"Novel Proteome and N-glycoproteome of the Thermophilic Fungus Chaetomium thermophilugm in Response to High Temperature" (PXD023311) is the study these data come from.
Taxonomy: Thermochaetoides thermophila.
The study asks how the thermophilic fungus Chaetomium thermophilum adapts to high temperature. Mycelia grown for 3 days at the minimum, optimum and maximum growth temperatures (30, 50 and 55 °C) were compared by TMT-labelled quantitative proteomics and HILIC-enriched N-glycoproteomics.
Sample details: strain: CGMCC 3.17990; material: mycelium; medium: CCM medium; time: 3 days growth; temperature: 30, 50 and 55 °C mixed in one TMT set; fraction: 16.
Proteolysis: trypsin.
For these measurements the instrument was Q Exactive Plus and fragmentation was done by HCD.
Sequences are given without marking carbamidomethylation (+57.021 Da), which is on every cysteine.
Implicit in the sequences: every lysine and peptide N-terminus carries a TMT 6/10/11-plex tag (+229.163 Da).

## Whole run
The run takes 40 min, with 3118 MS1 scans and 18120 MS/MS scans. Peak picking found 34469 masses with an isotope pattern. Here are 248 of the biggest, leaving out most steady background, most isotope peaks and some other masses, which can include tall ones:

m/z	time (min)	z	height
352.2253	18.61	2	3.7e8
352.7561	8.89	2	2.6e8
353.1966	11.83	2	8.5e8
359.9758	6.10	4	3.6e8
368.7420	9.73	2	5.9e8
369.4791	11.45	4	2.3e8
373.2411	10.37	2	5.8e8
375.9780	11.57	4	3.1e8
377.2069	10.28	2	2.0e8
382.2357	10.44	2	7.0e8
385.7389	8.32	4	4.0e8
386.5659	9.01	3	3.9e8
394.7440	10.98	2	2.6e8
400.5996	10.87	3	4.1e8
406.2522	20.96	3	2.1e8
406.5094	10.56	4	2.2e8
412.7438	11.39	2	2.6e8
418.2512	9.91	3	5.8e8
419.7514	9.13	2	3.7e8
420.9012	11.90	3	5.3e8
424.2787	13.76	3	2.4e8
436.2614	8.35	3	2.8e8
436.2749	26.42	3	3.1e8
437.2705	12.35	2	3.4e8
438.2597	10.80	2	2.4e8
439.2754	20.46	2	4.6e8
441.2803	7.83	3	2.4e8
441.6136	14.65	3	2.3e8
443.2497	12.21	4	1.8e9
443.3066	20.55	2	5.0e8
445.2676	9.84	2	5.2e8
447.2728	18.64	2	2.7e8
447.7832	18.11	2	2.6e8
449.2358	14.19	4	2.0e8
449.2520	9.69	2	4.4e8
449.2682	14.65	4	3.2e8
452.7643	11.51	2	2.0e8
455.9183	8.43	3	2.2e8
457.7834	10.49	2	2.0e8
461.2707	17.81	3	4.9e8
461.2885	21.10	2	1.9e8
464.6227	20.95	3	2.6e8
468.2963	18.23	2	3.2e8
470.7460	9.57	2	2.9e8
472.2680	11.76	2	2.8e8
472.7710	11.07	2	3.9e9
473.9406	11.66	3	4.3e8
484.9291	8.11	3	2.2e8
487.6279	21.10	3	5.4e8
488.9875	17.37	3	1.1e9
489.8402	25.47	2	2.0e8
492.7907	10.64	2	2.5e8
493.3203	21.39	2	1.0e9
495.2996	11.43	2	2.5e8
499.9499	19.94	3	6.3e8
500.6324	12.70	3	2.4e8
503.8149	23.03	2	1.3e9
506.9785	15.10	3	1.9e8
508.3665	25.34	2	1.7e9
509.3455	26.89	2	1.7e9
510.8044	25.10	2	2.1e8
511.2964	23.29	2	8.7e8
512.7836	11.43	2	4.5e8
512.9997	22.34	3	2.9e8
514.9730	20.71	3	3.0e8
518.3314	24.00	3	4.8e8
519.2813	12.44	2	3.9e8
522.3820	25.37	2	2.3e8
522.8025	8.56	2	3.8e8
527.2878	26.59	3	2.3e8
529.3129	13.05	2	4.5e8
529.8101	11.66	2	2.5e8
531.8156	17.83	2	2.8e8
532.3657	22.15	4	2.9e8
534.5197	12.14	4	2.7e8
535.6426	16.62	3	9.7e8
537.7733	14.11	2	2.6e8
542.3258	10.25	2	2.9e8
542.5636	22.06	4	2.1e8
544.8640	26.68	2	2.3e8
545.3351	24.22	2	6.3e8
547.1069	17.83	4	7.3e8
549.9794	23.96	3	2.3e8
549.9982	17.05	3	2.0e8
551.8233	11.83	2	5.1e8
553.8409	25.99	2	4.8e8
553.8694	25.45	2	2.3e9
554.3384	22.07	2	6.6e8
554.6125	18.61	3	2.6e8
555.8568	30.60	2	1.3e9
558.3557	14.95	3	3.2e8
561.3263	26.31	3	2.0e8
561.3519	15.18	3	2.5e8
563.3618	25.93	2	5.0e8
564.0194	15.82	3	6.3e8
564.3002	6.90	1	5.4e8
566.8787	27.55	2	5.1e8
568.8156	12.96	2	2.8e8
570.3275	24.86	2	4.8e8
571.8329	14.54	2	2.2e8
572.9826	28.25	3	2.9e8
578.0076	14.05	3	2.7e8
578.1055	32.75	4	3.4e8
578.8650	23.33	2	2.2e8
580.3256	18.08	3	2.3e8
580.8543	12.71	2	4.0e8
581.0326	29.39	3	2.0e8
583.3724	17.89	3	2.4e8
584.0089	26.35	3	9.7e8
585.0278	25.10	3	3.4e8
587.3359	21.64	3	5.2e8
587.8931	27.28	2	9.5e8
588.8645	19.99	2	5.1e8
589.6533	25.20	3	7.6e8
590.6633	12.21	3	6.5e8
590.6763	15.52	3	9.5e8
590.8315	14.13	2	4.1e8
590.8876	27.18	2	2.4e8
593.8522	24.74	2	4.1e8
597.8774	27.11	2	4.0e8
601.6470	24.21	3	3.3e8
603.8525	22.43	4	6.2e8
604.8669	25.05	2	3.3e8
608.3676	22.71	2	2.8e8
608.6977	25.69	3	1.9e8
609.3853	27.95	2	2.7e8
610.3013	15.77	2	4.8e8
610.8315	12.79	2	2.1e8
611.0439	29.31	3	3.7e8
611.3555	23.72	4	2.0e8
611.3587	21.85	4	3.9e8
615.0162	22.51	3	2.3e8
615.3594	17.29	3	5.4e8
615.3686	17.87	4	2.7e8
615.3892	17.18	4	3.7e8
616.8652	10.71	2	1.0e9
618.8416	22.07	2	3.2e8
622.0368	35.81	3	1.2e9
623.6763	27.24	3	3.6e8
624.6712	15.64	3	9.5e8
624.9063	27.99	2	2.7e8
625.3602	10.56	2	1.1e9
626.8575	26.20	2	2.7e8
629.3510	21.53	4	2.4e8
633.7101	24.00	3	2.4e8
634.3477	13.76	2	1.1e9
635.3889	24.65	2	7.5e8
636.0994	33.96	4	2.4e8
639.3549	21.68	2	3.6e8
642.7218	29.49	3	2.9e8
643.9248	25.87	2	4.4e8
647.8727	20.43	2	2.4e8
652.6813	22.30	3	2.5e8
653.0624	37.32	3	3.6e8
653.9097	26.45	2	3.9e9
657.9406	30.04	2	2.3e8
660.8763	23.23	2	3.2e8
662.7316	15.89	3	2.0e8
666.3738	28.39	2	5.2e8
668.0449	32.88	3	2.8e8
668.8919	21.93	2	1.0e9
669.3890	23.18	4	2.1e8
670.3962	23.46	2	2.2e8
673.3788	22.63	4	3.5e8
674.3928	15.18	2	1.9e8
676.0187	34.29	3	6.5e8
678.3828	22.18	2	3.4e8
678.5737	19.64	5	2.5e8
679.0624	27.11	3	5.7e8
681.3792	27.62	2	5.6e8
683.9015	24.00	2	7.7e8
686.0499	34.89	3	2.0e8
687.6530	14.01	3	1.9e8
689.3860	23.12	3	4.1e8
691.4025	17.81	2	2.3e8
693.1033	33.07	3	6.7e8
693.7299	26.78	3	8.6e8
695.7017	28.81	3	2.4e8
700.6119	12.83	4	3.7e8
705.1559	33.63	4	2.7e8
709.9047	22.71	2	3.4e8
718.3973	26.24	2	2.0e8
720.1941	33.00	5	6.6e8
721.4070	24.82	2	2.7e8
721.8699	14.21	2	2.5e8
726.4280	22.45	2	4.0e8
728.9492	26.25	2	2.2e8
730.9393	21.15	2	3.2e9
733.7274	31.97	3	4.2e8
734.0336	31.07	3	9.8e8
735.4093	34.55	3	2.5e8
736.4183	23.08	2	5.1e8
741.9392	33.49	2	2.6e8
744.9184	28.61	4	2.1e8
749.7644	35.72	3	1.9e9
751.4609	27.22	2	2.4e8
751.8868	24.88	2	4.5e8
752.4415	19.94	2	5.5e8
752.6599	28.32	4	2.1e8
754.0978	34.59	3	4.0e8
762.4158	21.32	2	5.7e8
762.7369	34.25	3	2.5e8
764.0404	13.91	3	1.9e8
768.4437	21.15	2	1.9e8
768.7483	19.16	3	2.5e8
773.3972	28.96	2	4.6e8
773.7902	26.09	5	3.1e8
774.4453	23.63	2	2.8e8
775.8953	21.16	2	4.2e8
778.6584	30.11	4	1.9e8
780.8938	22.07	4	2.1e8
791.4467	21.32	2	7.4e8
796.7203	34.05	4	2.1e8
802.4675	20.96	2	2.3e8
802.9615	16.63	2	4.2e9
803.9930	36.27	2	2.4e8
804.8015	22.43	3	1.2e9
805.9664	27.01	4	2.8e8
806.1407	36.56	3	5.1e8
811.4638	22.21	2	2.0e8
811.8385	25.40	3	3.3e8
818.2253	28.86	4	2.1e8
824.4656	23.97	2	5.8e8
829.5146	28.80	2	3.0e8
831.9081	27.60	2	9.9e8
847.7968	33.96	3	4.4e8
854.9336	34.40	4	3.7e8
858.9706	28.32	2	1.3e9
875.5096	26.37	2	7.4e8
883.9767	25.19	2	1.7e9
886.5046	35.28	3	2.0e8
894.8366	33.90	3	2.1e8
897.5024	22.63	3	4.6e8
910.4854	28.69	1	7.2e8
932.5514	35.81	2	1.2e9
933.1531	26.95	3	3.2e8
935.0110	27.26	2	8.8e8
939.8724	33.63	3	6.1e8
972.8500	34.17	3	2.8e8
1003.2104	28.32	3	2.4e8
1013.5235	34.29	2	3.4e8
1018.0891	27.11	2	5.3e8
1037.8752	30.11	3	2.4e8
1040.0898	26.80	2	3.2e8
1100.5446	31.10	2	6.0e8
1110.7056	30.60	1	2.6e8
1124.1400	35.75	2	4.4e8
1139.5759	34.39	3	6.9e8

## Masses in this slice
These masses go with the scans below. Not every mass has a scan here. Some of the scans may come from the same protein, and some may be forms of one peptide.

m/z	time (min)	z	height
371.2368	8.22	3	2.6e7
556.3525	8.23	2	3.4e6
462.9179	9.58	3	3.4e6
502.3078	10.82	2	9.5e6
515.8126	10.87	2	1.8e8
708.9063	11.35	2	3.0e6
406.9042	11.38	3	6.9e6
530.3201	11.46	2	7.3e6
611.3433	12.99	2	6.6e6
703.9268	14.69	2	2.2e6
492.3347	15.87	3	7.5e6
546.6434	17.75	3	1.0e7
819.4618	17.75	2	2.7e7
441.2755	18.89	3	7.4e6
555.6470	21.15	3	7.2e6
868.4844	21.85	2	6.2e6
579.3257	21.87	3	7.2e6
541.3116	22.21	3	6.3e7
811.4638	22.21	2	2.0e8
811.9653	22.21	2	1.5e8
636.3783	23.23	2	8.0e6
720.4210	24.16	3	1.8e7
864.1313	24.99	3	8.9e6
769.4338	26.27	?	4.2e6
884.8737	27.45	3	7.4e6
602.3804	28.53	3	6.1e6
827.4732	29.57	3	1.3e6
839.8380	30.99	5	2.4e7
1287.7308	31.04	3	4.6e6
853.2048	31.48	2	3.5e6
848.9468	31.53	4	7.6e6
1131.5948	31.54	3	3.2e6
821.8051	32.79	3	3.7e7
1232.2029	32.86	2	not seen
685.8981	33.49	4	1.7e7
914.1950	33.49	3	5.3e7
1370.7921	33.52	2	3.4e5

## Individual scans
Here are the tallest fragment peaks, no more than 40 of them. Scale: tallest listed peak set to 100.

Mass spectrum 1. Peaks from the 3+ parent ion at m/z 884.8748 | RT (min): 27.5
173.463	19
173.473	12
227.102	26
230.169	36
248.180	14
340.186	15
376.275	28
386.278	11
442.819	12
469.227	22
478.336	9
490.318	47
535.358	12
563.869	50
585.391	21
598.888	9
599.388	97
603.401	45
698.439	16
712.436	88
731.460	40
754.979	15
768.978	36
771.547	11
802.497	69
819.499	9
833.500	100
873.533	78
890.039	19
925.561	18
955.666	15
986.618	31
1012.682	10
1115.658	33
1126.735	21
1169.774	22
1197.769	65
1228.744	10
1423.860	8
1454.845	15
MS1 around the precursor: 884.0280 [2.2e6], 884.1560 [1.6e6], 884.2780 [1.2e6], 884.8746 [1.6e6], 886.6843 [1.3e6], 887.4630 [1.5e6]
Best match: KALIAGGGAPEIEIAAQLNK picked at isotope +1, probability 0.99
Fragment ions: internal-PE (227.102); tag ion (230.169); internal-PEI (340.186); y1 (376.275); b3²⁺ (386.278); b4²⁺ (442.819); internal-PEIE (469.227); b5²⁺ (478.336); y2 (490.318); b7²⁺ (535.358); b8²⁺ (563.869); y3-H2O (585.391); b9²⁺ (599.388); y3 (603.401); b11²⁺ (712.436); y4 (731.460); b12²⁺ (768.978); b3 (771.547); y5 (802.497); b13²⁺ (833.500); y6 (873.533); b14²⁺ (890.039); b15²⁺ (925.561); b5 (955.666); y7 (986.618); b6 (1012.682); y8 (1115.658); b8 (1126.735); a9 (1169.774); b9 (1197.769); y9 (1228.744); b11 (1423.860); y11 (1454.845)

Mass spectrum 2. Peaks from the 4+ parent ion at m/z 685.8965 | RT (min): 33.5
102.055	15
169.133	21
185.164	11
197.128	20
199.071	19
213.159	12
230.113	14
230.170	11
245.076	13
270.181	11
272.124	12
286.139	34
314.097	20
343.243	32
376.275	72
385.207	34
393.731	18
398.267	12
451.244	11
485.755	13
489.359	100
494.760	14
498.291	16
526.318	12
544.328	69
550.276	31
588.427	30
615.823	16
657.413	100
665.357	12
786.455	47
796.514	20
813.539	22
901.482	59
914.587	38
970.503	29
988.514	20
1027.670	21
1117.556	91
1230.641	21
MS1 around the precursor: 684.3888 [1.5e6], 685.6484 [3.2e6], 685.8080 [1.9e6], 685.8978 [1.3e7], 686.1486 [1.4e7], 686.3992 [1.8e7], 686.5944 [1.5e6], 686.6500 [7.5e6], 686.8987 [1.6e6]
Best match: VGGTIEDSELVDGLVLTQPVIK, probability 0.99
Fragment ions: Imm-E (102.055); internal-PV-CO (169.133); internal-LV-CO (185.164); internal-PV (197.128); internal-LV (213.159); internal-TQ (230.113); tag ion (230.170); internal-ED (245.076); internal-GLV (270.181); internal-VDG (272.124); internal-DGL (286.139); y4²⁺ (343.243); y1 (376.275); internal-LVDG (385.207); y2 (489.359); b4-H2O (526.318); b4 (544.328); y3 (588.427); b5 (657.413); b6 (786.455); y5-NH3 (796.514); y5 (813.539); b7 (901.482); y6 (914.587); b8-H2O (970.503); b8 (988.514); y7 (1027.670); b9 (1117.556); b10 (1230.641)

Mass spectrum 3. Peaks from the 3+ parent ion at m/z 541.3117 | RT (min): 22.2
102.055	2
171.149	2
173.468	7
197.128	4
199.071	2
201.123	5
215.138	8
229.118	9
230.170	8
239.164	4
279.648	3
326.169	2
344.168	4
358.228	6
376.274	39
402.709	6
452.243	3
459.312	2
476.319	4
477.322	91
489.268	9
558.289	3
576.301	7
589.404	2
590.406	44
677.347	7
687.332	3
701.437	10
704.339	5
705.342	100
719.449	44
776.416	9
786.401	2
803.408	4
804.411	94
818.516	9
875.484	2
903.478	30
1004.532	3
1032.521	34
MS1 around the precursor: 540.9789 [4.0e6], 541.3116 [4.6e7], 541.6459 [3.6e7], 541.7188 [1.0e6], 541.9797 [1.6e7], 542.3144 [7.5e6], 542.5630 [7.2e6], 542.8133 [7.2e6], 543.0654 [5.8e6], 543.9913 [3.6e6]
Best match: QMSEVVEITK, probability 0.99
Fragment ions: Imm-E (102.055); internal-IT-H2O (197.128); internal-EV-CO (201.123); internal-IT (215.138); internal-EV (229.118); tag ion (230.170); y2²⁺ (239.164); b1 (358.228); y1 (376.274); y2-H2O (459.312); y2 (477.322); b2 (489.268); b3-H2O (558.289); b3 (576.301); y3 (590.406); a4 (677.347); b4-H2O (687.332); y4-H2O (701.437); b4 (705.342); y4 (719.449); a5 (776.416); b5-H2O (786.401); b5 (804.411); y5 (818.516); a6 (875.484); b6 (903.478); a7 (1004.532); b7 (1032.521)

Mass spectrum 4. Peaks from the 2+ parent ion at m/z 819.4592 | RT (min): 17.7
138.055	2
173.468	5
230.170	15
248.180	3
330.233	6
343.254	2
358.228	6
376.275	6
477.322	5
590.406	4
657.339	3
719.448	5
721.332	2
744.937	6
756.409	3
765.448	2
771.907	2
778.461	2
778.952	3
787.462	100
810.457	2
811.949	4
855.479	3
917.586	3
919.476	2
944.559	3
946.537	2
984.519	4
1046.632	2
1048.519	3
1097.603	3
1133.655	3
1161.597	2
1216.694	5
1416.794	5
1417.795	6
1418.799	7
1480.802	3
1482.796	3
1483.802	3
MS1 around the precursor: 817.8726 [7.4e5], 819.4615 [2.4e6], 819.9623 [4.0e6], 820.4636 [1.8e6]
Against scan 3, this peptide measures about 15.99 Da heavier. Shared peaks include that scan's b1, y1, y2, y3 and y4. Shifted by that mass: that scan's b4 to 721.332, b6 to 919.476, b7 to 1048.519.
Best match: QM(+15.99)SEVVEITK, probability 0.99
Fragment ions: tag ion (230.170); a1 (330.233); b1 (358.228); y1 (376.275); y2 (477.322); y3 (590.406); b4-CH4SO (657.339); y4 (719.448); b4 (721.332); b5-CH4SO (756.409); precursor-CH4SO²⁺ (787.462); precursor-H2O²⁺ (810.457); b6-CH4SO (855.479); y6 (917.586); b6 (919.476); b7-CH4SO (984.519); y7 (1046.632); b7 (1048.519); b8-CH4SO (1097.603); y8 (1133.655); b8 (1161.597); y9-CH4SO (1216.694)

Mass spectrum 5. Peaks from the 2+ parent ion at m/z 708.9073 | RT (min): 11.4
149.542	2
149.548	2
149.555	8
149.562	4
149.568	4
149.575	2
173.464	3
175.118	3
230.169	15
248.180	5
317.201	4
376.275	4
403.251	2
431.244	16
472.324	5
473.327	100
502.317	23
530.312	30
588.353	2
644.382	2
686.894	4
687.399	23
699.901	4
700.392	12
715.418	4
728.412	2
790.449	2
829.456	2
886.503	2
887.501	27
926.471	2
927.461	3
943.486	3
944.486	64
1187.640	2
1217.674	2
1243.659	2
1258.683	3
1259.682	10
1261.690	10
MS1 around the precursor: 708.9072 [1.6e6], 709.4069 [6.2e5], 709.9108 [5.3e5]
Best match: SNVPTTDPK, probability 0.99
Fragment ions: tag ion (230.169); b1 (317.201); y1 (376.275); a2 (403.251); b2 (431.244); y2 (473.327); a3 (502.317); b3 (530.312); y3 (588.353); precursor-H2O²⁺ (699.901); precursor-NH3²⁺ (700.392); b5 (728.412); y5 (790.449); b6 (829.456); y6 (887.501); b7-H2O (926.471); b7-NH3 (927.461); b7 (944.486)

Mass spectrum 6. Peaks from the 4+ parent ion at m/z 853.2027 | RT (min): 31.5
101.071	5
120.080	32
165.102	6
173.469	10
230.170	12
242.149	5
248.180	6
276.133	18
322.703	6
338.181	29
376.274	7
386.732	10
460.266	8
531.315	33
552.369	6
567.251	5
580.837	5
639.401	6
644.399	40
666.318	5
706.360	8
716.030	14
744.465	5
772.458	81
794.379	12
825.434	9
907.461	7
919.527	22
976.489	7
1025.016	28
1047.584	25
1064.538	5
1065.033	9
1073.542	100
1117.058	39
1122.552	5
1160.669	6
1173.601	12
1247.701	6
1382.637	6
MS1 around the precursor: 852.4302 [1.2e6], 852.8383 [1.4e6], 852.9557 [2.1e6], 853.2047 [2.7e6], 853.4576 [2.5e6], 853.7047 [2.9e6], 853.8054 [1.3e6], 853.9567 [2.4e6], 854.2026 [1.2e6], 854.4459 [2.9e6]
Best match: IGMIQFQLSPPKPDM(+15.99)ENTIQVNDYR picked at isotope +1, probability 0.55; else IGMIQFQLSP(+15.99)PKPDMENTIQVNDYR picked at isotope +1, probability 0.35
Localization is not certain.
Fragment ions, taking the likeliest candidate: Imm-Q (101.071); Imm-F (120.080); tag ion (230.170); internal-IQ (242.149); internal-QF (276.133); y2 (338.181); b3 (531.315); internal-PPK (552.369); y4 (567.251); internal-SPPK (639.401); b4 (644.399); y5 (666.318); a5 (744.465); b5 (772.458); y6 (794.379); y7 (907.461); b6 (919.527); b7 (1047.584); y9 (1122.552); b8 (1160.669); b9 (1247.701)

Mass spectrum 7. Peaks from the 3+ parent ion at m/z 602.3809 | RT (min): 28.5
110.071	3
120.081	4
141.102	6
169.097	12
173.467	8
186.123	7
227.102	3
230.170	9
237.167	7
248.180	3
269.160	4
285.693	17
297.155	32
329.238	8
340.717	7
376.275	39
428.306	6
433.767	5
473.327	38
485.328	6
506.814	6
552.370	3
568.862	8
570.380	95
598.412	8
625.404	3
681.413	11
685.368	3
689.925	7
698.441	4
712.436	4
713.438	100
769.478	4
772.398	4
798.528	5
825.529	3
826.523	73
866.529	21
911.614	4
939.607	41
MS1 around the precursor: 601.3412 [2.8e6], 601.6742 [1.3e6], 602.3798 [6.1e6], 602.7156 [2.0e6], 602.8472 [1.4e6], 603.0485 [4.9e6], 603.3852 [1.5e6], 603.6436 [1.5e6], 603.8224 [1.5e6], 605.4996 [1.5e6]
Best match: VVGIDIIPAQPPK, probability 0.99
Fragment ions: internal-PA-CO (141.102); internal-PA (169.097); tag ion (230.170); y2²⁺ (237.167); y3²⁺ (285.693); internal-PAQ (297.155); b1 (329.238); y1 (376.275); b2 (428.306); y6²⁺ (433.767); y2 (473.327); b3 (485.328); y3-H2O (552.370); y3 (570.380); b4 (598.412); y4-NH3 (681.413); y4 (698.441); b5 (713.438); y5 (769.478); a6 (798.528); b6 (826.523); y6 (866.529); a7 (911.614); b7 (939.607)

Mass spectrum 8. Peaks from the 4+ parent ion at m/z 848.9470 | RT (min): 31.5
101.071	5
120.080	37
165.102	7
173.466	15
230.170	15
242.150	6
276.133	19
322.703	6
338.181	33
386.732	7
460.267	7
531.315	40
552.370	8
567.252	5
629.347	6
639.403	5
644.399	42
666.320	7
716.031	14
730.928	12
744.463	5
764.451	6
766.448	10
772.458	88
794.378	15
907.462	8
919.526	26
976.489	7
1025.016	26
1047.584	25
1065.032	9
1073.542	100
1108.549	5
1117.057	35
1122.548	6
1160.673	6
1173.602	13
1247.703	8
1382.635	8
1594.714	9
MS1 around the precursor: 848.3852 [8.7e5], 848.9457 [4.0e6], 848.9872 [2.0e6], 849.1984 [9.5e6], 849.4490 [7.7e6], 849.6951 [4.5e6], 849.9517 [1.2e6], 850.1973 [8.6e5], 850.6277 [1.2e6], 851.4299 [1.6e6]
Best match: IGMIQFQLSPPKPDMENTIQVNDYR, probability 0.99
Fragment ions: Imm-Q (101.071); Imm-F (120.080); tag ion (230.170); internal-IQ (242.150); internal-QF (276.133); y2 (338.181); b3 (531.315); internal-PPK (552.370); y4 (567.252); internal-SPPK (639.403); b4 (644.399); y5 (666.320); y16³⁺ (716.031); a5 (744.463); internal-PPKPD (764.451); b5 (772.458); y6 (794.378); y7 (907.462); b6 (919.526); y14²⁺ (976.489); y15²⁺ (1025.016); b7 (1047.584); y16-NH3²⁺ (1065.032); y16²⁺ (1073.542); y17-NH3²⁺ (1108.549); y17²⁺ (1117.057); y9 (1122.548); b8 (1160.673); y18²⁺ (1173.602); b9 (1247.703); y11 (1382.635); y13 (1594.714)

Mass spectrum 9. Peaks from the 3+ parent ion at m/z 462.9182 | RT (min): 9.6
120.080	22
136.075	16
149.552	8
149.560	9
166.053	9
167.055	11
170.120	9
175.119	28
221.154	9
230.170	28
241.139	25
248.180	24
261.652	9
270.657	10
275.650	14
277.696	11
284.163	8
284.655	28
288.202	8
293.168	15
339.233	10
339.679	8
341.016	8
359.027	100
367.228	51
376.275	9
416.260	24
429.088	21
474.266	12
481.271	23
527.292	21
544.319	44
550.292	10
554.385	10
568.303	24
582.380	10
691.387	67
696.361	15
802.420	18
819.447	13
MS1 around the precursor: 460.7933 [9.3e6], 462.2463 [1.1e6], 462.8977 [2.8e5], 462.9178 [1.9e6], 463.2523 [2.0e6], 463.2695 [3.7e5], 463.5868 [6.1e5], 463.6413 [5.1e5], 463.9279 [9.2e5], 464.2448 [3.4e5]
Best match: HNSQFQQLR, probability 0.99
Fragment ions: Imm-F (120.080); y1 (175.119); tag ion (230.170); b2²⁺ (241.139); b3-H2O²⁺ (275.650); b3²⁺ (284.655); y2 (288.202); a1 (339.233); b4-H2O²⁺ (339.679); b1 (367.228); y3 (416.260); b2 (481.271); y4-NH3 (527.292); y4 (544.319); b3-H2O (550.292); b3 (568.303); y5 (691.387); b4 (696.361); y6-NH3 (802.420); y6 (819.447)

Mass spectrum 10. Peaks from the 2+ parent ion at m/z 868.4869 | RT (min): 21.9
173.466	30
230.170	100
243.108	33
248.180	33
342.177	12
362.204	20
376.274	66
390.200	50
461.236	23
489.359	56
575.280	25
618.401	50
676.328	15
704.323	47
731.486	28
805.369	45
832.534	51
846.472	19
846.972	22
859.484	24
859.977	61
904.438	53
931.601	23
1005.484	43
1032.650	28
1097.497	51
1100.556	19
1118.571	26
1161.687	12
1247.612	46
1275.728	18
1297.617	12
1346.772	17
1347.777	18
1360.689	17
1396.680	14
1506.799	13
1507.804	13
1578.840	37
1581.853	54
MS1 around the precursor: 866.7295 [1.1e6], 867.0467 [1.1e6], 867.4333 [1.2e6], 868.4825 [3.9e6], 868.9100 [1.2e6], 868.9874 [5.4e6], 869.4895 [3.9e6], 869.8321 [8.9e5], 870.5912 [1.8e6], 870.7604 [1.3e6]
Best match: CANETVTIELK, probability 0.99
Fragment ions: tag ion (230.170); a1 (362.204); y1 (376.274); b1 (390.200); b2 (461.236); y2 (489.359); b3 (575.280); y3 (618.401); a4 (676.328); b4 (704.323); y4 (731.486); b5 (805.369); y5 (832.534); precursor-H2O²⁺ (859.484); precursor-NH3²⁺ (859.977); b6 (904.438); y6 (931.601); b7 (1005.484); y7 (1032.650); b8-H2O (1100.556); b8 (1118.571); y8 (1161.687); b9 (1247.612); y9 (1275.728); y10 (1346.772); y10 isotope (1347.777); b10 (1360.689)

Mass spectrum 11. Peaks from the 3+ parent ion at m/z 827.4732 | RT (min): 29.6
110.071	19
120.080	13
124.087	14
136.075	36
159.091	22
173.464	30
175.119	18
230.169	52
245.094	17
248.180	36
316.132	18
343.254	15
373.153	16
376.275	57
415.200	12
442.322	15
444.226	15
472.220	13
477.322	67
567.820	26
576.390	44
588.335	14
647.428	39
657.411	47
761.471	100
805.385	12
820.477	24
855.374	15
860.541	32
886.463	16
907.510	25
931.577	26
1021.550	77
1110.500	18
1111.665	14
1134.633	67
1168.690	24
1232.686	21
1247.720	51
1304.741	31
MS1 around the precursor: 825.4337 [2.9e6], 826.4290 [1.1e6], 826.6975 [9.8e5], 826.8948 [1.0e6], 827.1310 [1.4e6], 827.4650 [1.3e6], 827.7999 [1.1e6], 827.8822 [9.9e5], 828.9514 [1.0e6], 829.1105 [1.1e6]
Best match: IVSQYSNLLGPM(+15.99)AVNAVTK picked at isotope +1, probability 0.99
Fragment ions: Imm-Y (136.075); tag ion (230.169); internal-PM(+15.99) (245.094); internal-PM(+15.99)A (316.132); b1 (343.254); internal-GPM(+15.99)A (373.153); y1 (376.275); internal-LGPM(+15.99) (415.200); b2 (442.322); y2 (477.322); y3 (576.390); y9²⁺ (588.335); y4 (647.428); b4 (657.411); y5 (761.471); b5 (820.477); y6 (860.541); b6 (907.510); y7 (931.577); b7 (1021.550); y9-CH4SO (1111.665); b8 (1134.633); y10-CH4SO (1168.690); y10 (1232.686); b9 (1247.720); b10 (1304.741)

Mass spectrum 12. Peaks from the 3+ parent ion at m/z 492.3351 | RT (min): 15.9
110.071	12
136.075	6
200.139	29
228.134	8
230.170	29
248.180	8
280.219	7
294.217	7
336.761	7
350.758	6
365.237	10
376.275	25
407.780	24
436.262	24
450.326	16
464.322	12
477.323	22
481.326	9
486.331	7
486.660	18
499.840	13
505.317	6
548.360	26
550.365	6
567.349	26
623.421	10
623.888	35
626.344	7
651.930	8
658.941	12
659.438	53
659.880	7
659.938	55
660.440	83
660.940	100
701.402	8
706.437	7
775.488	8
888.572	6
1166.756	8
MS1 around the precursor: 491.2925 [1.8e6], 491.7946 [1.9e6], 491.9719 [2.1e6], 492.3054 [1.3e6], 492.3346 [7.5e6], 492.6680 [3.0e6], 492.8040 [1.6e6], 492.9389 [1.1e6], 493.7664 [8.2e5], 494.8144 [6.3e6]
Best match: KLNIATK, probability 0.99
Fragment ions: tag ion (230.170); b1²⁺ (294.217); b2²⁺ (350.758); y1 (376.275); b3²⁺ (407.780); b4²⁺ (464.322); y2 (477.323); precursor-H2O³⁺ (486.331); precursor-NH3³⁺ (486.660); b5²⁺ (499.840); y3 (548.360); b6²⁺ (550.365); y5 (775.488); y6 (888.572)

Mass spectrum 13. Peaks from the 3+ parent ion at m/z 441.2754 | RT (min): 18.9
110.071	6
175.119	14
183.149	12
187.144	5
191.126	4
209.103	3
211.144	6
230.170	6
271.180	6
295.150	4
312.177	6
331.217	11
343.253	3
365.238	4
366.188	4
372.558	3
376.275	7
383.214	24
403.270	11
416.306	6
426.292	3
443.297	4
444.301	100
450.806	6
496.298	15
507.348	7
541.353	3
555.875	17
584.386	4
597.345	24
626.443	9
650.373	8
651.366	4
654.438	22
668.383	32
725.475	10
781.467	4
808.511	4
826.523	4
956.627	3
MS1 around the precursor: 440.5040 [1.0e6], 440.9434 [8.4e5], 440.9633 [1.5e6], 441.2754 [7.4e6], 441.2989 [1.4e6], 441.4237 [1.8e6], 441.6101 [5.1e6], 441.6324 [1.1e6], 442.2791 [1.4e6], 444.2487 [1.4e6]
Best match: TLPIATIAHR, probability 0.99
Fragment ions: Imm-H (110.071); y1 (175.119); internal-LP-CO (183.149); internal-AH (209.103); internal-LP (211.144); tag ion (230.170); y2-NH3 (295.150); y2 (312.177); b1 (331.217); y3-NH3 (366.188); y3 (383.214); a2 (416.306); b2-H2O (426.292); b2 (444.301); y4 (496.298); b3 (541.353); y5 (597.345); a4 (626.443); y6-H2O (650.373); b4 (654.438); y6 (668.383); b5 (725.475); y7 (781.467); b6-H2O (808.511); b6 (826.523)

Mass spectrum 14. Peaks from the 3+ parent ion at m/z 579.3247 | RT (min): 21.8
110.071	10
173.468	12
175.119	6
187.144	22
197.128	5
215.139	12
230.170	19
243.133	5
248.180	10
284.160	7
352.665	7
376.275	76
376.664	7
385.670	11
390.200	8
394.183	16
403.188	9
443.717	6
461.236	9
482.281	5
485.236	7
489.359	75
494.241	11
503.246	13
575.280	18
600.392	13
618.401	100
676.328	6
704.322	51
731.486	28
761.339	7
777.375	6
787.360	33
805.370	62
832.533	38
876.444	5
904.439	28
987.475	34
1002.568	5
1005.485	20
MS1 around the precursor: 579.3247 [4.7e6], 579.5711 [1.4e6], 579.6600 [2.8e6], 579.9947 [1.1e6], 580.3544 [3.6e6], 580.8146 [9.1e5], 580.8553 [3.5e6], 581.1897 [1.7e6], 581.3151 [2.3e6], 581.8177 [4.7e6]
Same neutral mass as scan 10, at another charge and at about the same time. The peaks in common include scan 10's b5, b6, b7, y1, y2, y3, y4 and y5.
Best match: CANETVTIELK, probability 0.99
Fragment ions: internal-TI-CO (187.144); internal-TI-H2O (197.128); internal-TI (215.139); tag ion (230.170); internal-IE (243.133); y1 (376.275); b1 (390.200); b2 (461.236); y2 (489.359); b3 (575.280); y3-H2O (600.392); y3 (618.401); a4 (676.328); b4 (704.322); y4 (731.486); a5 (777.375); b5-H2O (787.360); b5 (805.370); y5 (832.533); a6 (876.444); b6 (904.439); b7-H2O (987.475); b7 (1005.485)

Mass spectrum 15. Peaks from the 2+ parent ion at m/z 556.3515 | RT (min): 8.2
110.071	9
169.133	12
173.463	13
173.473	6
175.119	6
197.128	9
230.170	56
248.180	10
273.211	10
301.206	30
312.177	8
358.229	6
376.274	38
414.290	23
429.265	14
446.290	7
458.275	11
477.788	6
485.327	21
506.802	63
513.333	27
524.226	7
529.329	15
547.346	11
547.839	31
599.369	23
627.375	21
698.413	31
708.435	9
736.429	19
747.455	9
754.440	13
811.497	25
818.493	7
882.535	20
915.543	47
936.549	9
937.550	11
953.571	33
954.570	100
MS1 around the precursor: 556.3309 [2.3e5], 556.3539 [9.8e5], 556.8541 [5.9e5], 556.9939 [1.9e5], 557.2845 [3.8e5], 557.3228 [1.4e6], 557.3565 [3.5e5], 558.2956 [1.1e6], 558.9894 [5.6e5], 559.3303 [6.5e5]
Best match: AGGLAHK, probability 0.95
Fragment ions: Imm-H (110.071); tag ion (230.170); a1 (273.211); b1 (301.206); b2 (358.229); y1 (376.274); y2 (513.333); precursor-H2O²⁺ (547.346); precursor-NH3²⁺ (547.839); b5 (599.369); a6 (708.435); b6 (736.429); y6 (811.497)

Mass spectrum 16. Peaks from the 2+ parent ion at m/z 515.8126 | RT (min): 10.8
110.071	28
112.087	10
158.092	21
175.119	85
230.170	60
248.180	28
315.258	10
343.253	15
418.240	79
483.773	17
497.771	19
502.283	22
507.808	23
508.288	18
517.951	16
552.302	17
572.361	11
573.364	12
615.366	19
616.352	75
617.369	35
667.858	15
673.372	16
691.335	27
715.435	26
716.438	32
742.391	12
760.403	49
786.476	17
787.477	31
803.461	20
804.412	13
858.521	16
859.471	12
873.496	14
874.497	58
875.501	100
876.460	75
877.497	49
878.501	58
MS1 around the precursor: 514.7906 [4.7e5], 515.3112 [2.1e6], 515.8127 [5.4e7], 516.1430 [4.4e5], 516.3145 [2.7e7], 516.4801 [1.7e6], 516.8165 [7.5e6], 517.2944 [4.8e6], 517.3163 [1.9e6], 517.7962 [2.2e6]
Best match: SANIVAAR, probability 0.90
Fragment ions: Imm-R-NH3 (112.087); y1-NH3 (158.092); y1 (175.119); tag ion (230.170); b3 (502.283); b4 (615.366)

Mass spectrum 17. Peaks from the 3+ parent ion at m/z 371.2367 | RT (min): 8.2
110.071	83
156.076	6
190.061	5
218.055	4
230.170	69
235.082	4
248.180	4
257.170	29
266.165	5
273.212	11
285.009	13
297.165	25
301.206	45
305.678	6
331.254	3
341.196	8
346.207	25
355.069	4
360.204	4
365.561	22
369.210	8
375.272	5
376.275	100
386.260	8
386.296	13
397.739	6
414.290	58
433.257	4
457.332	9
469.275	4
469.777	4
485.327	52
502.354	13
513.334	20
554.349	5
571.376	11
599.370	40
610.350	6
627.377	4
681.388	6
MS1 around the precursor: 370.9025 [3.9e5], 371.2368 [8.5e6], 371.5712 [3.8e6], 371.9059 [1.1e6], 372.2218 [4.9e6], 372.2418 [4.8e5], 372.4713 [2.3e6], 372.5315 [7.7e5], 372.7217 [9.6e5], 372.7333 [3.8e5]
Same neutral mass as scan 15, at another charge and at about the same time. Shared peaks include scan 15's b1, b5, y1 and y2.
Best match: AGGLAHK, probability 0.75
Fragment ions: Imm-H (110.071); tag ion (230.170); y2²⁺ (257.170); a1 (273.212); b1 (301.206); precursor-NH3³⁺ (365.561); y1 (376.275); y6-NH3²⁺ (397.739); y2 (513.334); a5 (571.376); b5 (599.370)

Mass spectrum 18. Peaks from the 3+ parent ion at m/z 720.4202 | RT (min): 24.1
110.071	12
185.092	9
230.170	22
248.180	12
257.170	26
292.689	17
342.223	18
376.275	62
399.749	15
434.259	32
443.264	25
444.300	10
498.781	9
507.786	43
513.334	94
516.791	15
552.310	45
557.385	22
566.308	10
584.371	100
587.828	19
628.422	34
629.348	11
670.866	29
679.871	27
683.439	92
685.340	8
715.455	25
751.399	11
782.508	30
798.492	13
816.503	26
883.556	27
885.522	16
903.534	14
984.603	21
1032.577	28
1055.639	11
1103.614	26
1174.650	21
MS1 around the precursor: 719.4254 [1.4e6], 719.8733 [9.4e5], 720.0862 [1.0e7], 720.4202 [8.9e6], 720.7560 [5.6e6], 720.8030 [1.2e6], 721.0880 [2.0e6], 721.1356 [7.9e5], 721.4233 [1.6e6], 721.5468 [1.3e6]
Best match: TLLASTSEAATTVVAHK picked at isotope +1, probability 0.99
Fragment ions: Imm-H (110.071); tag ion (230.170); y2²⁺ (257.170); y3²⁺ (292.689); y4²⁺ (342.223); y1 (376.275); b2 (444.300); y2 (513.334); b3 (557.385); y3 (584.371); b4 (628.422); y4 (683.439); b5 (715.455); y5 (782.508); b6-H2O (798.492); b6 (816.503); y6 (883.556); b7-H2O (885.522); b7 (903.534); y7 (984.603); b8 (1032.577); y8 (1055.639); b9 (1103.614); b10 (1174.650)

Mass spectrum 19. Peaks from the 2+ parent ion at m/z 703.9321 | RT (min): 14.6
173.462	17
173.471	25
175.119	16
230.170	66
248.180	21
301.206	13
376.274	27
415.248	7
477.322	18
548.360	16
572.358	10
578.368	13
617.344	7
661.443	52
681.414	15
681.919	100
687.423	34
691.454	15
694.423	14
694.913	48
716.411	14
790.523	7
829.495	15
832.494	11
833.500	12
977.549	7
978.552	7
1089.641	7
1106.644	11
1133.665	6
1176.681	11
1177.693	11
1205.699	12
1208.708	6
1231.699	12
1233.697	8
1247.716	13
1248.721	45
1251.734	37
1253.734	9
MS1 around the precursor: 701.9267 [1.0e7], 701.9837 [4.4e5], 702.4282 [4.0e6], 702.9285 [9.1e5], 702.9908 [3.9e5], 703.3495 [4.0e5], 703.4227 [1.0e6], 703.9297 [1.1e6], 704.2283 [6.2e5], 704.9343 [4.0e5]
Best match: ANTTVITTK, probability 0.99
Fragment ions: tag ion (230.170); b1 (301.206); y1 (376.274); b2 (415.248); y2 (477.322); y3 (578.368); b4 (617.344); y4 (691.454); b5 (716.411); y5 (790.523); b6 (829.495); y8-NH3 (1089.641)

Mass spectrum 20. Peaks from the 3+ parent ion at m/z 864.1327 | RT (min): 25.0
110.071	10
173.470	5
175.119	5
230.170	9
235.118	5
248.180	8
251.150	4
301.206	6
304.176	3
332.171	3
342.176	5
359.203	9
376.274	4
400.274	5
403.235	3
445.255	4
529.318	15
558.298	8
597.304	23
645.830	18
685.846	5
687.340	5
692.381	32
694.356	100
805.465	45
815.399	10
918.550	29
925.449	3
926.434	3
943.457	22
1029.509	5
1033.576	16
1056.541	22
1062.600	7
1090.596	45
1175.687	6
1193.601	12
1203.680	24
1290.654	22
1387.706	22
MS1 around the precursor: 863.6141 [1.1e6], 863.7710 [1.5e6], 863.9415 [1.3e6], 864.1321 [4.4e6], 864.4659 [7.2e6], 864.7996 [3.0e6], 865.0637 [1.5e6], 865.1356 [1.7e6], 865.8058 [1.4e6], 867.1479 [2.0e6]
Best match: AVEYLLN(+0.98)GIPPHLQQEAQPSR, probability 0.99
Fragment ions: Imm-H (110.071); y1 (175.119); tag ion (230.170); internal-PH (235.118); internal-HL (251.150); b1 (301.206); internal-PPH (332.171); y3-NH3 (342.176); y3 (359.203); b2 (400.274); internal-IPPH (445.255); b3 (529.318); y5 (558.298); y10²⁺ (597.304); y11²⁺ (645.830); y12-NH3²⁺ (685.846); y6 (687.340); b4 (692.381); y12²⁺ (694.356); b5 (805.465); y7 (815.399); b6 (918.550); y8-H2O (925.449); y8-NH3 (926.434); y8 (943.457); b7 (1033.576); y9 (1056.541); a8 (1062.600); b8 (1090.596); a9 (1175.687); y10 (1193.601); b9 (1203.680); y11 (1290.654); y12 (1387.706)

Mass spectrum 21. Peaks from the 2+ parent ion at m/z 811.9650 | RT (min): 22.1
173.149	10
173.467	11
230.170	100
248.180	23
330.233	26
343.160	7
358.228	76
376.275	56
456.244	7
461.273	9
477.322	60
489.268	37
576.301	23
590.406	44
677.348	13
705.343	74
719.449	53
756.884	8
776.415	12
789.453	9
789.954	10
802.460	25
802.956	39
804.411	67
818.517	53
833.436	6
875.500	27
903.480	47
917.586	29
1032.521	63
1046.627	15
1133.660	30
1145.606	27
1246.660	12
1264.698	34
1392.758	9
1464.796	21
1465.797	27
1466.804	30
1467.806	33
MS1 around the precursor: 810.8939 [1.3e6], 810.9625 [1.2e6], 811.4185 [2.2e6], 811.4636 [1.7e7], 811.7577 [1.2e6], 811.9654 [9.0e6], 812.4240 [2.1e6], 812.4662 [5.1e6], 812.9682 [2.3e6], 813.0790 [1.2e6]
Best match: QMSEVVEITK picked at isotope +1, probability 0.99
Fragment ions: tag ion (230.170); a1 (330.233); b1 (358.228); y1 (376.275); a2 (461.273); y2 (477.322); b2 (489.268); b3 (576.301); y3 (590.406); a4 (677.348); b4 (705.343); y4 (719.449); a5 (776.415); precursor-H2O²⁺ (802.460); precursor-NH3²⁺ (802.956); b5 (804.411); y5 (818.517); b6 (903.480); y6 (917.586); b7 (1032.521); y7 (1046.627); y8 (1133.660); b8 (1145.606); b9 (1246.660); y9 (1264.698)

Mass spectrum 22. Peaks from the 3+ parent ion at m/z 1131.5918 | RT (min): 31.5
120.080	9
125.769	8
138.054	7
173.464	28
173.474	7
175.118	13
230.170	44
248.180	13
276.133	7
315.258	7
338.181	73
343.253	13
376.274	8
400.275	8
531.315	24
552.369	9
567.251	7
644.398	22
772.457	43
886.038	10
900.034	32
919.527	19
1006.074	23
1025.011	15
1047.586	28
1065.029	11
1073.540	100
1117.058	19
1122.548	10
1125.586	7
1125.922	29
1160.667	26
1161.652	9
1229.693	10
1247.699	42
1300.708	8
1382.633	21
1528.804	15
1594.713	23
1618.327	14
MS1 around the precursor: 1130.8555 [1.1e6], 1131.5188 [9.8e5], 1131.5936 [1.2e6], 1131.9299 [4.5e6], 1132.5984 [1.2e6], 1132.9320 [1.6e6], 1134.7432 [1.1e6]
The same neutral mass as scan 8, in a different charge state and at about the same time. Shared peaks include that scan's y2, y4, y9, y11, y13, y15²⁺, y16²⁺ and y17²⁺.
Best match: IGMIQFQLSPPKPDMENTIQVNDYR, probability 0.99
Fragment ions: Imm-F (120.080); y1 (175.118); tag ion (230.170); internal-QF (276.133); a1 (315.258); y2 (338.181); b1 (343.253); b2 (400.275); b3 (531.315); internal-PPK (552.369); y4 (567.251); b4 (644.398); b5 (772.457); b12²⁺ (900.034); b6 (919.527); b14²⁺ (1006.074); y15²⁺ (1025.011); b7 (1047.586); y16-NH3²⁺ (1065.029); y16²⁺ (1073.540); y17²⁺ (1117.058); y9 (1122.548); precursor-H2O³⁺ (1125.586); precursor-NH3³⁺ (1125.922); b8 (1160.667); b9-H2O (1229.693); b9 (1247.699); y11 (1382.633); y13 (1594.713)

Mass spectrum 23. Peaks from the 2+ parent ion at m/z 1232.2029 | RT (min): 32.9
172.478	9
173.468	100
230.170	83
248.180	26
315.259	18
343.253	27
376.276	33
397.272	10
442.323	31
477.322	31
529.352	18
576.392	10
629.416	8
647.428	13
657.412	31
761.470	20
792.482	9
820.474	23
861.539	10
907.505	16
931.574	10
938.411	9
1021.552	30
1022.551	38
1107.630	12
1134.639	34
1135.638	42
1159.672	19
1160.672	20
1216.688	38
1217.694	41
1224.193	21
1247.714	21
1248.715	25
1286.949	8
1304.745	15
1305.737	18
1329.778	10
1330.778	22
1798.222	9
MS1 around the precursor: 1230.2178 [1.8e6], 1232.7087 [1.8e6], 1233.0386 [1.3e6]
Best match: IVSQYSNLLGPMAVNAVTK, probability 0.99
Fragment ions: tag ion (230.170); a1 (315.259); b1 (343.253); y1 (376.276); b2 (442.323); y2 (477.322); b3 (529.352); y3 (576.392); y4-H2O (629.416); y4 (647.428); b4 (657.412); y5 (761.470); a5 (792.482); b5 (820.474); b6 (907.505); y7 (931.574); b7 (1021.552); b8 (1134.639); b8 isotope (1135.638); y9 (1159.672); y9 isotope (1160.672); y10 (1216.688); y10 isotope (1217.694); b9 (1247.714); b9 isotope (1248.715); b10 (1304.745); y11 (1329.778)

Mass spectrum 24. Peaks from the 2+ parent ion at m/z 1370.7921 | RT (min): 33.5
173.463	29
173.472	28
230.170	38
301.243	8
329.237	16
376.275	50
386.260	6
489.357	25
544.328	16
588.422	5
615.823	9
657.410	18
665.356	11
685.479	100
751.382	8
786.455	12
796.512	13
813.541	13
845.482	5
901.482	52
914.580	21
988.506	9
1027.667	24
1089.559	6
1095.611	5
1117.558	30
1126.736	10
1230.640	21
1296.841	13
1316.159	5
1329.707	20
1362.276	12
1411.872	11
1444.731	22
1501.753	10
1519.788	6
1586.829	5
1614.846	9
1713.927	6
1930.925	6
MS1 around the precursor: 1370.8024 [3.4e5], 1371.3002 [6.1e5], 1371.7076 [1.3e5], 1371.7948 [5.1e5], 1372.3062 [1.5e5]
The same neutral mass as scan 2, in a different charge state and at about the same time. The peaks in common include scan 2's b9, b10, y1, y2, y3, y5, y6 and y7.
Best match: VGGTIEDSELVDGLVLTQPVIK, probability 0.99
Fragment ions: tag ion (230.170); a1 (301.243); b1 (329.237); y1 (376.275); b2 (386.260); y2 (489.357); b4 (544.328); y3 (588.422); b5 (657.410); y4 (685.479); b6 (786.455); y5-NH3 (796.512); y5 (813.541); b7 (901.482); y6 (914.580); b8 (988.506); y7 (1027.667); a9 (1089.559); b9 (1117.558); y8 (1126.736); b10 (1230.640); y10 (1296.841); b11 (1329.707); precursor-NH3²⁺ (1362.276); y11 (1411.872); b12 (1444.731); b13 (1501.753); b14 (1614.846)

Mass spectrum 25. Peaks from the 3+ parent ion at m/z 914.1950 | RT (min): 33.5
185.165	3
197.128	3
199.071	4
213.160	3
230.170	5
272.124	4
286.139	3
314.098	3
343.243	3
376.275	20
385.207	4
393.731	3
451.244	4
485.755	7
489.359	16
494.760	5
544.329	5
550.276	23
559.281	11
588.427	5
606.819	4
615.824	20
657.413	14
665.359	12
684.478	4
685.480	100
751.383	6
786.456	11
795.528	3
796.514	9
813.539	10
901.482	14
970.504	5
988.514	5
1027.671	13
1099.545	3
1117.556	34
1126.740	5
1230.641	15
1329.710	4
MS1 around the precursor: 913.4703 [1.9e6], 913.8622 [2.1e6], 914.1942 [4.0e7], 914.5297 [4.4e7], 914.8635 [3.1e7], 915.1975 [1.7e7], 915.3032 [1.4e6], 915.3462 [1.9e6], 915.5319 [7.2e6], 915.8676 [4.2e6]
Same neutral mass as scan 2, in a different charge state and at about the same time. Shared peaks include that scan's b9, b10, y1, y2, y3, y4²⁺, y5 and y7.
Best match: VGGTIEDSELVDGLVLTQPVIK, probability 0.99
Fragment ions: internal-LV-CO (185.165); internal-PV (197.128); internal-LV (213.160); tag ion (230.170); internal-VDG (272.124); internal-DGL (286.139); y4²⁺ (343.243); y1 (376.275); internal-LVDG (385.207); y2 (489.359); b4 (544.329); y3 (588.427); b5 (657.413); y4 (685.480); b6 (786.456); y5-NH3 (796.514); y5 (813.539); b7 (901.482); b8-H2O (970.504); b8 (988.514); y7 (1027.671); b9-H2O (1099.545); b9 (1117.556); y8 (1126.740); b10 (1230.641); b11 (1329.710)

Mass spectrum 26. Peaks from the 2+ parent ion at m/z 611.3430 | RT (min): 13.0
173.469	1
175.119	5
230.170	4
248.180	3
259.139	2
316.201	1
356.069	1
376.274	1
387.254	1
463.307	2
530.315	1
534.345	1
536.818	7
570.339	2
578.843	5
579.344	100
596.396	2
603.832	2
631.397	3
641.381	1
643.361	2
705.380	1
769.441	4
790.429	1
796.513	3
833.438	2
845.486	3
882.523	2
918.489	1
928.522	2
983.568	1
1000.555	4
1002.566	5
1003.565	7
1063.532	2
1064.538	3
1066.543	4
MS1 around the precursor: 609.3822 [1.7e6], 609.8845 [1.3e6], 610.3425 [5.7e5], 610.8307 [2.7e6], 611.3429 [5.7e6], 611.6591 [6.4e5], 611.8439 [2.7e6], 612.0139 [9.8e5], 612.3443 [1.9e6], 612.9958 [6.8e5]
Best match: M(+15.99)QSLQITR, probability 0.90
Fragment ions: y1 (175.119); tag ion (230.170); y2-NH3 (259.139); precursor-CH4SO²⁺ (579.344); b4-CH4SO (641.381); b4 (705.380); b5-CH4SO (769.441); b5 (833.438); y7 (845.486); b6-CH4SO (882.523); b6-H2O (928.522); b7-CH4SO (983.568)

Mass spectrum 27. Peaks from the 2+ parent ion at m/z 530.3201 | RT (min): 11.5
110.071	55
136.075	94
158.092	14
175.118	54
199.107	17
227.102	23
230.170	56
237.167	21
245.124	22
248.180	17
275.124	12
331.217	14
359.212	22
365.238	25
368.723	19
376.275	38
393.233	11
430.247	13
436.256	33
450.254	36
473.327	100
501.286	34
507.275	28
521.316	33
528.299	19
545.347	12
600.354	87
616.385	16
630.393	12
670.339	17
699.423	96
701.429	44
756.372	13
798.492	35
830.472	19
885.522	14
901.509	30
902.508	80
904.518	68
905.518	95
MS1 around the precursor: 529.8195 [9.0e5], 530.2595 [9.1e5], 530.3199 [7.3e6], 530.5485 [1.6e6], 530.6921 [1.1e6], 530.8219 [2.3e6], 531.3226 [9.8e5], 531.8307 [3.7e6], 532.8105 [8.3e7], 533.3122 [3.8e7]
Best match: no confident match

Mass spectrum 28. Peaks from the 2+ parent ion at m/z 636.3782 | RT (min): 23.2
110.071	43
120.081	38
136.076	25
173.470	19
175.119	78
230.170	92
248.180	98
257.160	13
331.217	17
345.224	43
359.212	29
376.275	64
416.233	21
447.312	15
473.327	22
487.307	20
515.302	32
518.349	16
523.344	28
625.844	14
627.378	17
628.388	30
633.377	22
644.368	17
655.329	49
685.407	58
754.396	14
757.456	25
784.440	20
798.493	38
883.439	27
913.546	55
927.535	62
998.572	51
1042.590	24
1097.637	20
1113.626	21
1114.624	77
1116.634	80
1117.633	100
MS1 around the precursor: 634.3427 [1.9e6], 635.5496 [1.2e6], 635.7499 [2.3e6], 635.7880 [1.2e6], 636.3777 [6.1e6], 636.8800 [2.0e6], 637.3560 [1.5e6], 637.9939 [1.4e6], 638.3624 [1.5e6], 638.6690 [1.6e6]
Best match: EGVLGLEAVR, probability 0.99
Fragment ions: y1 (175.119); tag ion (230.170); y2-NH3 (257.160); a1 (331.217); y3 (345.224); b1 (359.212); b2 (416.233); a3 (487.307); b3 (515.302); precursor-H2O²⁺ (627.378); b4 (628.388); y6 (644.368); b5 (685.407); y7 (757.456); b6 (798.493); y9 (913.546); b7 (927.535); b8 (998.572); b9 (1097.637)

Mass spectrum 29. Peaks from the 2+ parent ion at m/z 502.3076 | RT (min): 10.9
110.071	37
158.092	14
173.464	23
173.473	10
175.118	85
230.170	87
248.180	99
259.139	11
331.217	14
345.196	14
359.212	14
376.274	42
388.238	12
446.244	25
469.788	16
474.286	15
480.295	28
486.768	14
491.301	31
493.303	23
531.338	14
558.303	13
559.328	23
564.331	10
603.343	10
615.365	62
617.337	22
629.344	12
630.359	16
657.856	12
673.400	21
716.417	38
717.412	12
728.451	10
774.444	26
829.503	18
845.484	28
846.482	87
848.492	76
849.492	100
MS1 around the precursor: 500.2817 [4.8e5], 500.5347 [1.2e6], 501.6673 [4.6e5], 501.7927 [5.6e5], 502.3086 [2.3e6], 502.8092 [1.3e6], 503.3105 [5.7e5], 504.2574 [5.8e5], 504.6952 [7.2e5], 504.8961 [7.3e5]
Best match: TVGQITR, probability 0.45
Fragment ions: y1-NH3 (158.092); y1 (175.118); tag ion (230.170); y2-NH3 (259.139); b1 (331.217); precursor-H2O²⁺ (493.303); b4 (615.365); y6 (673.400); b5 (728.451); b6 (829.503)

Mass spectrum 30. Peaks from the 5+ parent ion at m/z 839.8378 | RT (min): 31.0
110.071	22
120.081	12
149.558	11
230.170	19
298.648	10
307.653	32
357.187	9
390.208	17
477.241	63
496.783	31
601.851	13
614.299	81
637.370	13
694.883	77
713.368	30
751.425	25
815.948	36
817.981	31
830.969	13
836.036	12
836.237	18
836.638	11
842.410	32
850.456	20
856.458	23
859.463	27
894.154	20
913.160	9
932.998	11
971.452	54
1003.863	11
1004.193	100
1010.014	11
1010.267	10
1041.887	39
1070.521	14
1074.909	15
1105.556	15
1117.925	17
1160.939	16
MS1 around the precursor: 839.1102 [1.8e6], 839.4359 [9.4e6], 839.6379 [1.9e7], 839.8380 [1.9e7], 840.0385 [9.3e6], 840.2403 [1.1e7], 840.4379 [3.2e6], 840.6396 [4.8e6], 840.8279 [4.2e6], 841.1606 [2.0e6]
Best match: STGCKPIADIESFTEDKLGSADLVEEVHSAGSR picked at isotope +2, probability 0.99
Fragment ions: Imm-H (110.071); Imm-F (120.081); tag ion (230.170); y6-H2O²⁺ (298.648); y6²⁺ (307.653); y7²⁺ (357.187); y4 (390.208); y5 (477.241); b5²⁺ (496.783); b7²⁺ (601.851); y6 (614.299); b8²⁺ (637.370); b9²⁺ (694.883); y7 (713.368); b10²⁺ (751.425); b11²⁺ (815.948); precursor-NH3⁵⁺ (836.036); precursor-NH3⁵⁺ isotope (836.237); y8 (842.410); b12-H2O²⁺ (850.456); b17³⁺ (856.458); b12²⁺ (859.463); b18³⁺ (894.154); b19³⁺ (913.160); b13²⁺ (932.998); y9 (971.452); b22³⁺ (1004.193); b23³⁺ (1041.887); y10 (1070.521); b24³⁺ (1074.909); b16²⁺ (1105.556); b25³⁺ (1117.925); b26³⁺ (1160.939)

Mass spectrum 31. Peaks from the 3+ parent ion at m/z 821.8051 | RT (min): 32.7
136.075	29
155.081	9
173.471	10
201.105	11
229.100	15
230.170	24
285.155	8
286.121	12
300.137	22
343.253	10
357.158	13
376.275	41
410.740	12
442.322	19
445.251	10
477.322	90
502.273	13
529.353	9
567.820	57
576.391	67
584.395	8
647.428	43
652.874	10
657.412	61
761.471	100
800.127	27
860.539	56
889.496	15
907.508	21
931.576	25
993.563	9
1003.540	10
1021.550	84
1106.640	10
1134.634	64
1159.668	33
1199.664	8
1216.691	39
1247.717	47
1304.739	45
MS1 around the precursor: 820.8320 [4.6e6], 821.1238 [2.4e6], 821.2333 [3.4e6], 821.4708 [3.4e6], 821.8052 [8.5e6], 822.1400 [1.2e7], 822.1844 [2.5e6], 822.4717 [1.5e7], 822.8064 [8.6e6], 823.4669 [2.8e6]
The same neutral mass as scan 23, at another charge and at about the same time. The peaks in common include that scan's y1, y2, y3, y4, y5, y7, y9 and y10.
Best match: IVSQYSNLLGPMAVNAVTK, probability 0.99
Fragment ions: Imm-Y (136.075); internal-GP (155.081); internal-PM-CO (201.105); internal-PM (229.100); tag ion (230.170); internal-AVN (285.155); internal-GPM (286.121); internal-PMA (300.137); b1 (343.253); internal-GPMA (357.158); y1 (376.275); b2 (442.322); y2 (477.322); b3 (529.353); y3 (576.391); y4 (647.428); b4 (657.412); y5 (761.471); y6 (860.539); b6-H2O (889.496); b6 (907.508); y7 (931.576); b7-H2O (1003.540); b7 (1021.550); a8 (1106.640); b8 (1134.634); y9 (1159.668); y10-NH3 (1199.664); y10 (1216.691); b9 (1247.717); b10 (1304.739)

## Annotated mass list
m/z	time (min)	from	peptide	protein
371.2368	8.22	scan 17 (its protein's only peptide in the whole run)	AGGLAHK (uncertain)	Phytanoyl-CoA dioxygenase family protein (G0SAQ3), if the peptide is right (rests on one peptide)
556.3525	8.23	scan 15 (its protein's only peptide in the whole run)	AGGLAHK	Phytanoyl-CoA dioxygenase family protein (G0SAQ3) (rests on one peptide)
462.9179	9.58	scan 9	HNSQFQQLR	UV excision repair protein RAD23 (G0S673)
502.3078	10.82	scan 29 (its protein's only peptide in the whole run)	TVGQITR (only a guess)	Senescence domain-containing protein (G0S883), if the peptide is right (rests on one peptide)
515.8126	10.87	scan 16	SANIVAAR	T-complex protein 1 subunit delta (G0SBR0)
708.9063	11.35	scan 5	SNVPTTDPK	ATP synthase subunit 4 (G0RZL3)
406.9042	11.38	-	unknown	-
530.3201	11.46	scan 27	unknown	-
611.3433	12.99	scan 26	M(+15.99)QSLQITR	Signal recognition particle subunit SRP68 (G0S5V2)
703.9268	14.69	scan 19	ANTTVITTK	rRNA methyltransferase 2, mitochondrial (G0S9B4)
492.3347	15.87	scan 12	KLNIATK	Signal recognition particle subunit SRP68 (G0S5V2)
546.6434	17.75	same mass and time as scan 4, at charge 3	QM(+15.99)SEVVEITK	ATP synthase subunit 4 (G0RZL3)
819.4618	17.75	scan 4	QM(+15.99)SEVVEITK	ATP synthase subunit 4 (G0RZL3)
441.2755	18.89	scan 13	TLPIATIAHR	Signal recognition particle subunit SRP68 (G0S5V2)
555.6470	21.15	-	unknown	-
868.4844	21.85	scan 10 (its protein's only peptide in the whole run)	CANETVTIELK	Small nuclear ribonucleoprotein Sm D1 (G0RZL0) (rests on one peptide)
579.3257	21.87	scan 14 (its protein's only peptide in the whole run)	CANETVTIELK	Small nuclear ribonucleoprotein Sm D1 (G0RZL0) (rests on one peptide)
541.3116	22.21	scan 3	QMSEVVEITK	ATP synthase subunit 4 (G0RZL3)
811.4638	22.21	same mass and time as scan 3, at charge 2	QMSEVVEITK	ATP synthase subunit 4 (G0RZL3)
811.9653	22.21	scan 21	QMSEVVEITK picked at isotope +1	ATP synthase subunit 4 (G0RZL3)
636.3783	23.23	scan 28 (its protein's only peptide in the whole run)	EGVLGLEAVR	Trafficking protein particle complex II-specific subunit 65 IgD3 domain-containing protein (G0SEW8) (rests on one peptide)
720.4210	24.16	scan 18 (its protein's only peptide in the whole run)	TLLASTSEAATTVVAHK picked at isotope +1	Senescence domain-containing protein (G0S883) (rests on one peptide)
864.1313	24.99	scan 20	AVEYLLN(+0.98)GIPPHLQQEAQPSR	UV excision repair protein RAD23 (G0S673)
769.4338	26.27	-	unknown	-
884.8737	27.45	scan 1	KALIAGGGAPEIEIAAQLNK picked at isotope +1	T-complex protein 1 subunit delta (G0SBR0)
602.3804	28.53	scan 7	VVGIDIIPAQPPK	rRNA methyltransferase 2, mitochondrial (G0S9B4)
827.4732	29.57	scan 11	IVSQYSNLLGPM(+15.99)AVNAVTK picked at isotope +1	T-complex protein 1 subunit delta (G0SBR0)
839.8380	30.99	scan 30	STGCKPIADIESFTEDKLGSADLVEEVHSAGSR picked at isotope +2	T-complex protein 1 subunit delta (G0SBR0)
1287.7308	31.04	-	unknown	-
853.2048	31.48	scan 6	IGMIQFQLSPPKPDM(+15.99)ENTIQVNDYR picked at isotope +1 (site uncertain)	T-complex protein 1 subunit delta (G0SBR0)
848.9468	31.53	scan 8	IGMIQFQLSPPKPDMENTIQVNDYR	T-complex protein 1 subunit delta (G0SBR0)
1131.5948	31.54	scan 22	IGMIQFQLSPPKPDMENTIQVNDYR	T-complex protein 1 subunit delta (G0SBR0)
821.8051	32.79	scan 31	IVSQYSNLLGPMAVNAVTK	T-complex protein 1 subunit delta (G0SBR0)
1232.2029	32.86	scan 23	IVSQYSNLLGPMAVNAVTK	T-complex protein 1 subunit delta (G0SBR0)
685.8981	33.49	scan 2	VGGTIEDSELVDGLVLTQPVIK	T-complex protein 1 subunit delta (G0SBR0)
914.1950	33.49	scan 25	VGGTIEDSELVDGLVLTQPVIK	T-complex protein 1 subunit delta (G0SBR0)
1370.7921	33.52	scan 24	VGGTIEDSELVDGLVLTQPVIK	T-complex protein 1 subunit delta (G0SBR0)

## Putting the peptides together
- Scans 1, 2, 6, 8, 11, 16, 22, 23, 24, 25, 30 and 31: 6 peptides of T-complex protein 1 subunit delta (CTHT_0054460, G0SBR0, Chaetomium thermophilum). These scans cover residues 51-58, 191-209, 230-251, 264-288, 357-389 and 436-455 of its 557 residues.
- Scans 3, 4, 5 and 21: 2 peptides of ATP synthase subunit 4 (CTHT_0003360, G0RZL3, Chaetomium thermophilum). These scans cover residues 40-48 and 148-157 of its 247 residues.
- Scans 7 and 19: 2 peptides of rRNA methyltransferase 2, mitochondrial (CTHT_0045220, G0S9B4, Chaetomium thermophilum). These scans cover residues 565-573 and 774-786 of its 1006 residues.
- Scans 9 and 20: 2 peptides of UV excision repair protein RAD23 (CTHT_0025730, G0S673, Chaetomium thermophilum). These scans cover residues 179-199 and 258-266 of its 376 residues.
- Scans 12, 13 and 26: 3 peptides of Signal recognition particle subunit SRP68 (CTHT_0033730, G0S5V2, Chaetomium thermophilum). These scans cover residues 37-43, 203-212 and 331-338 of its 628 residues.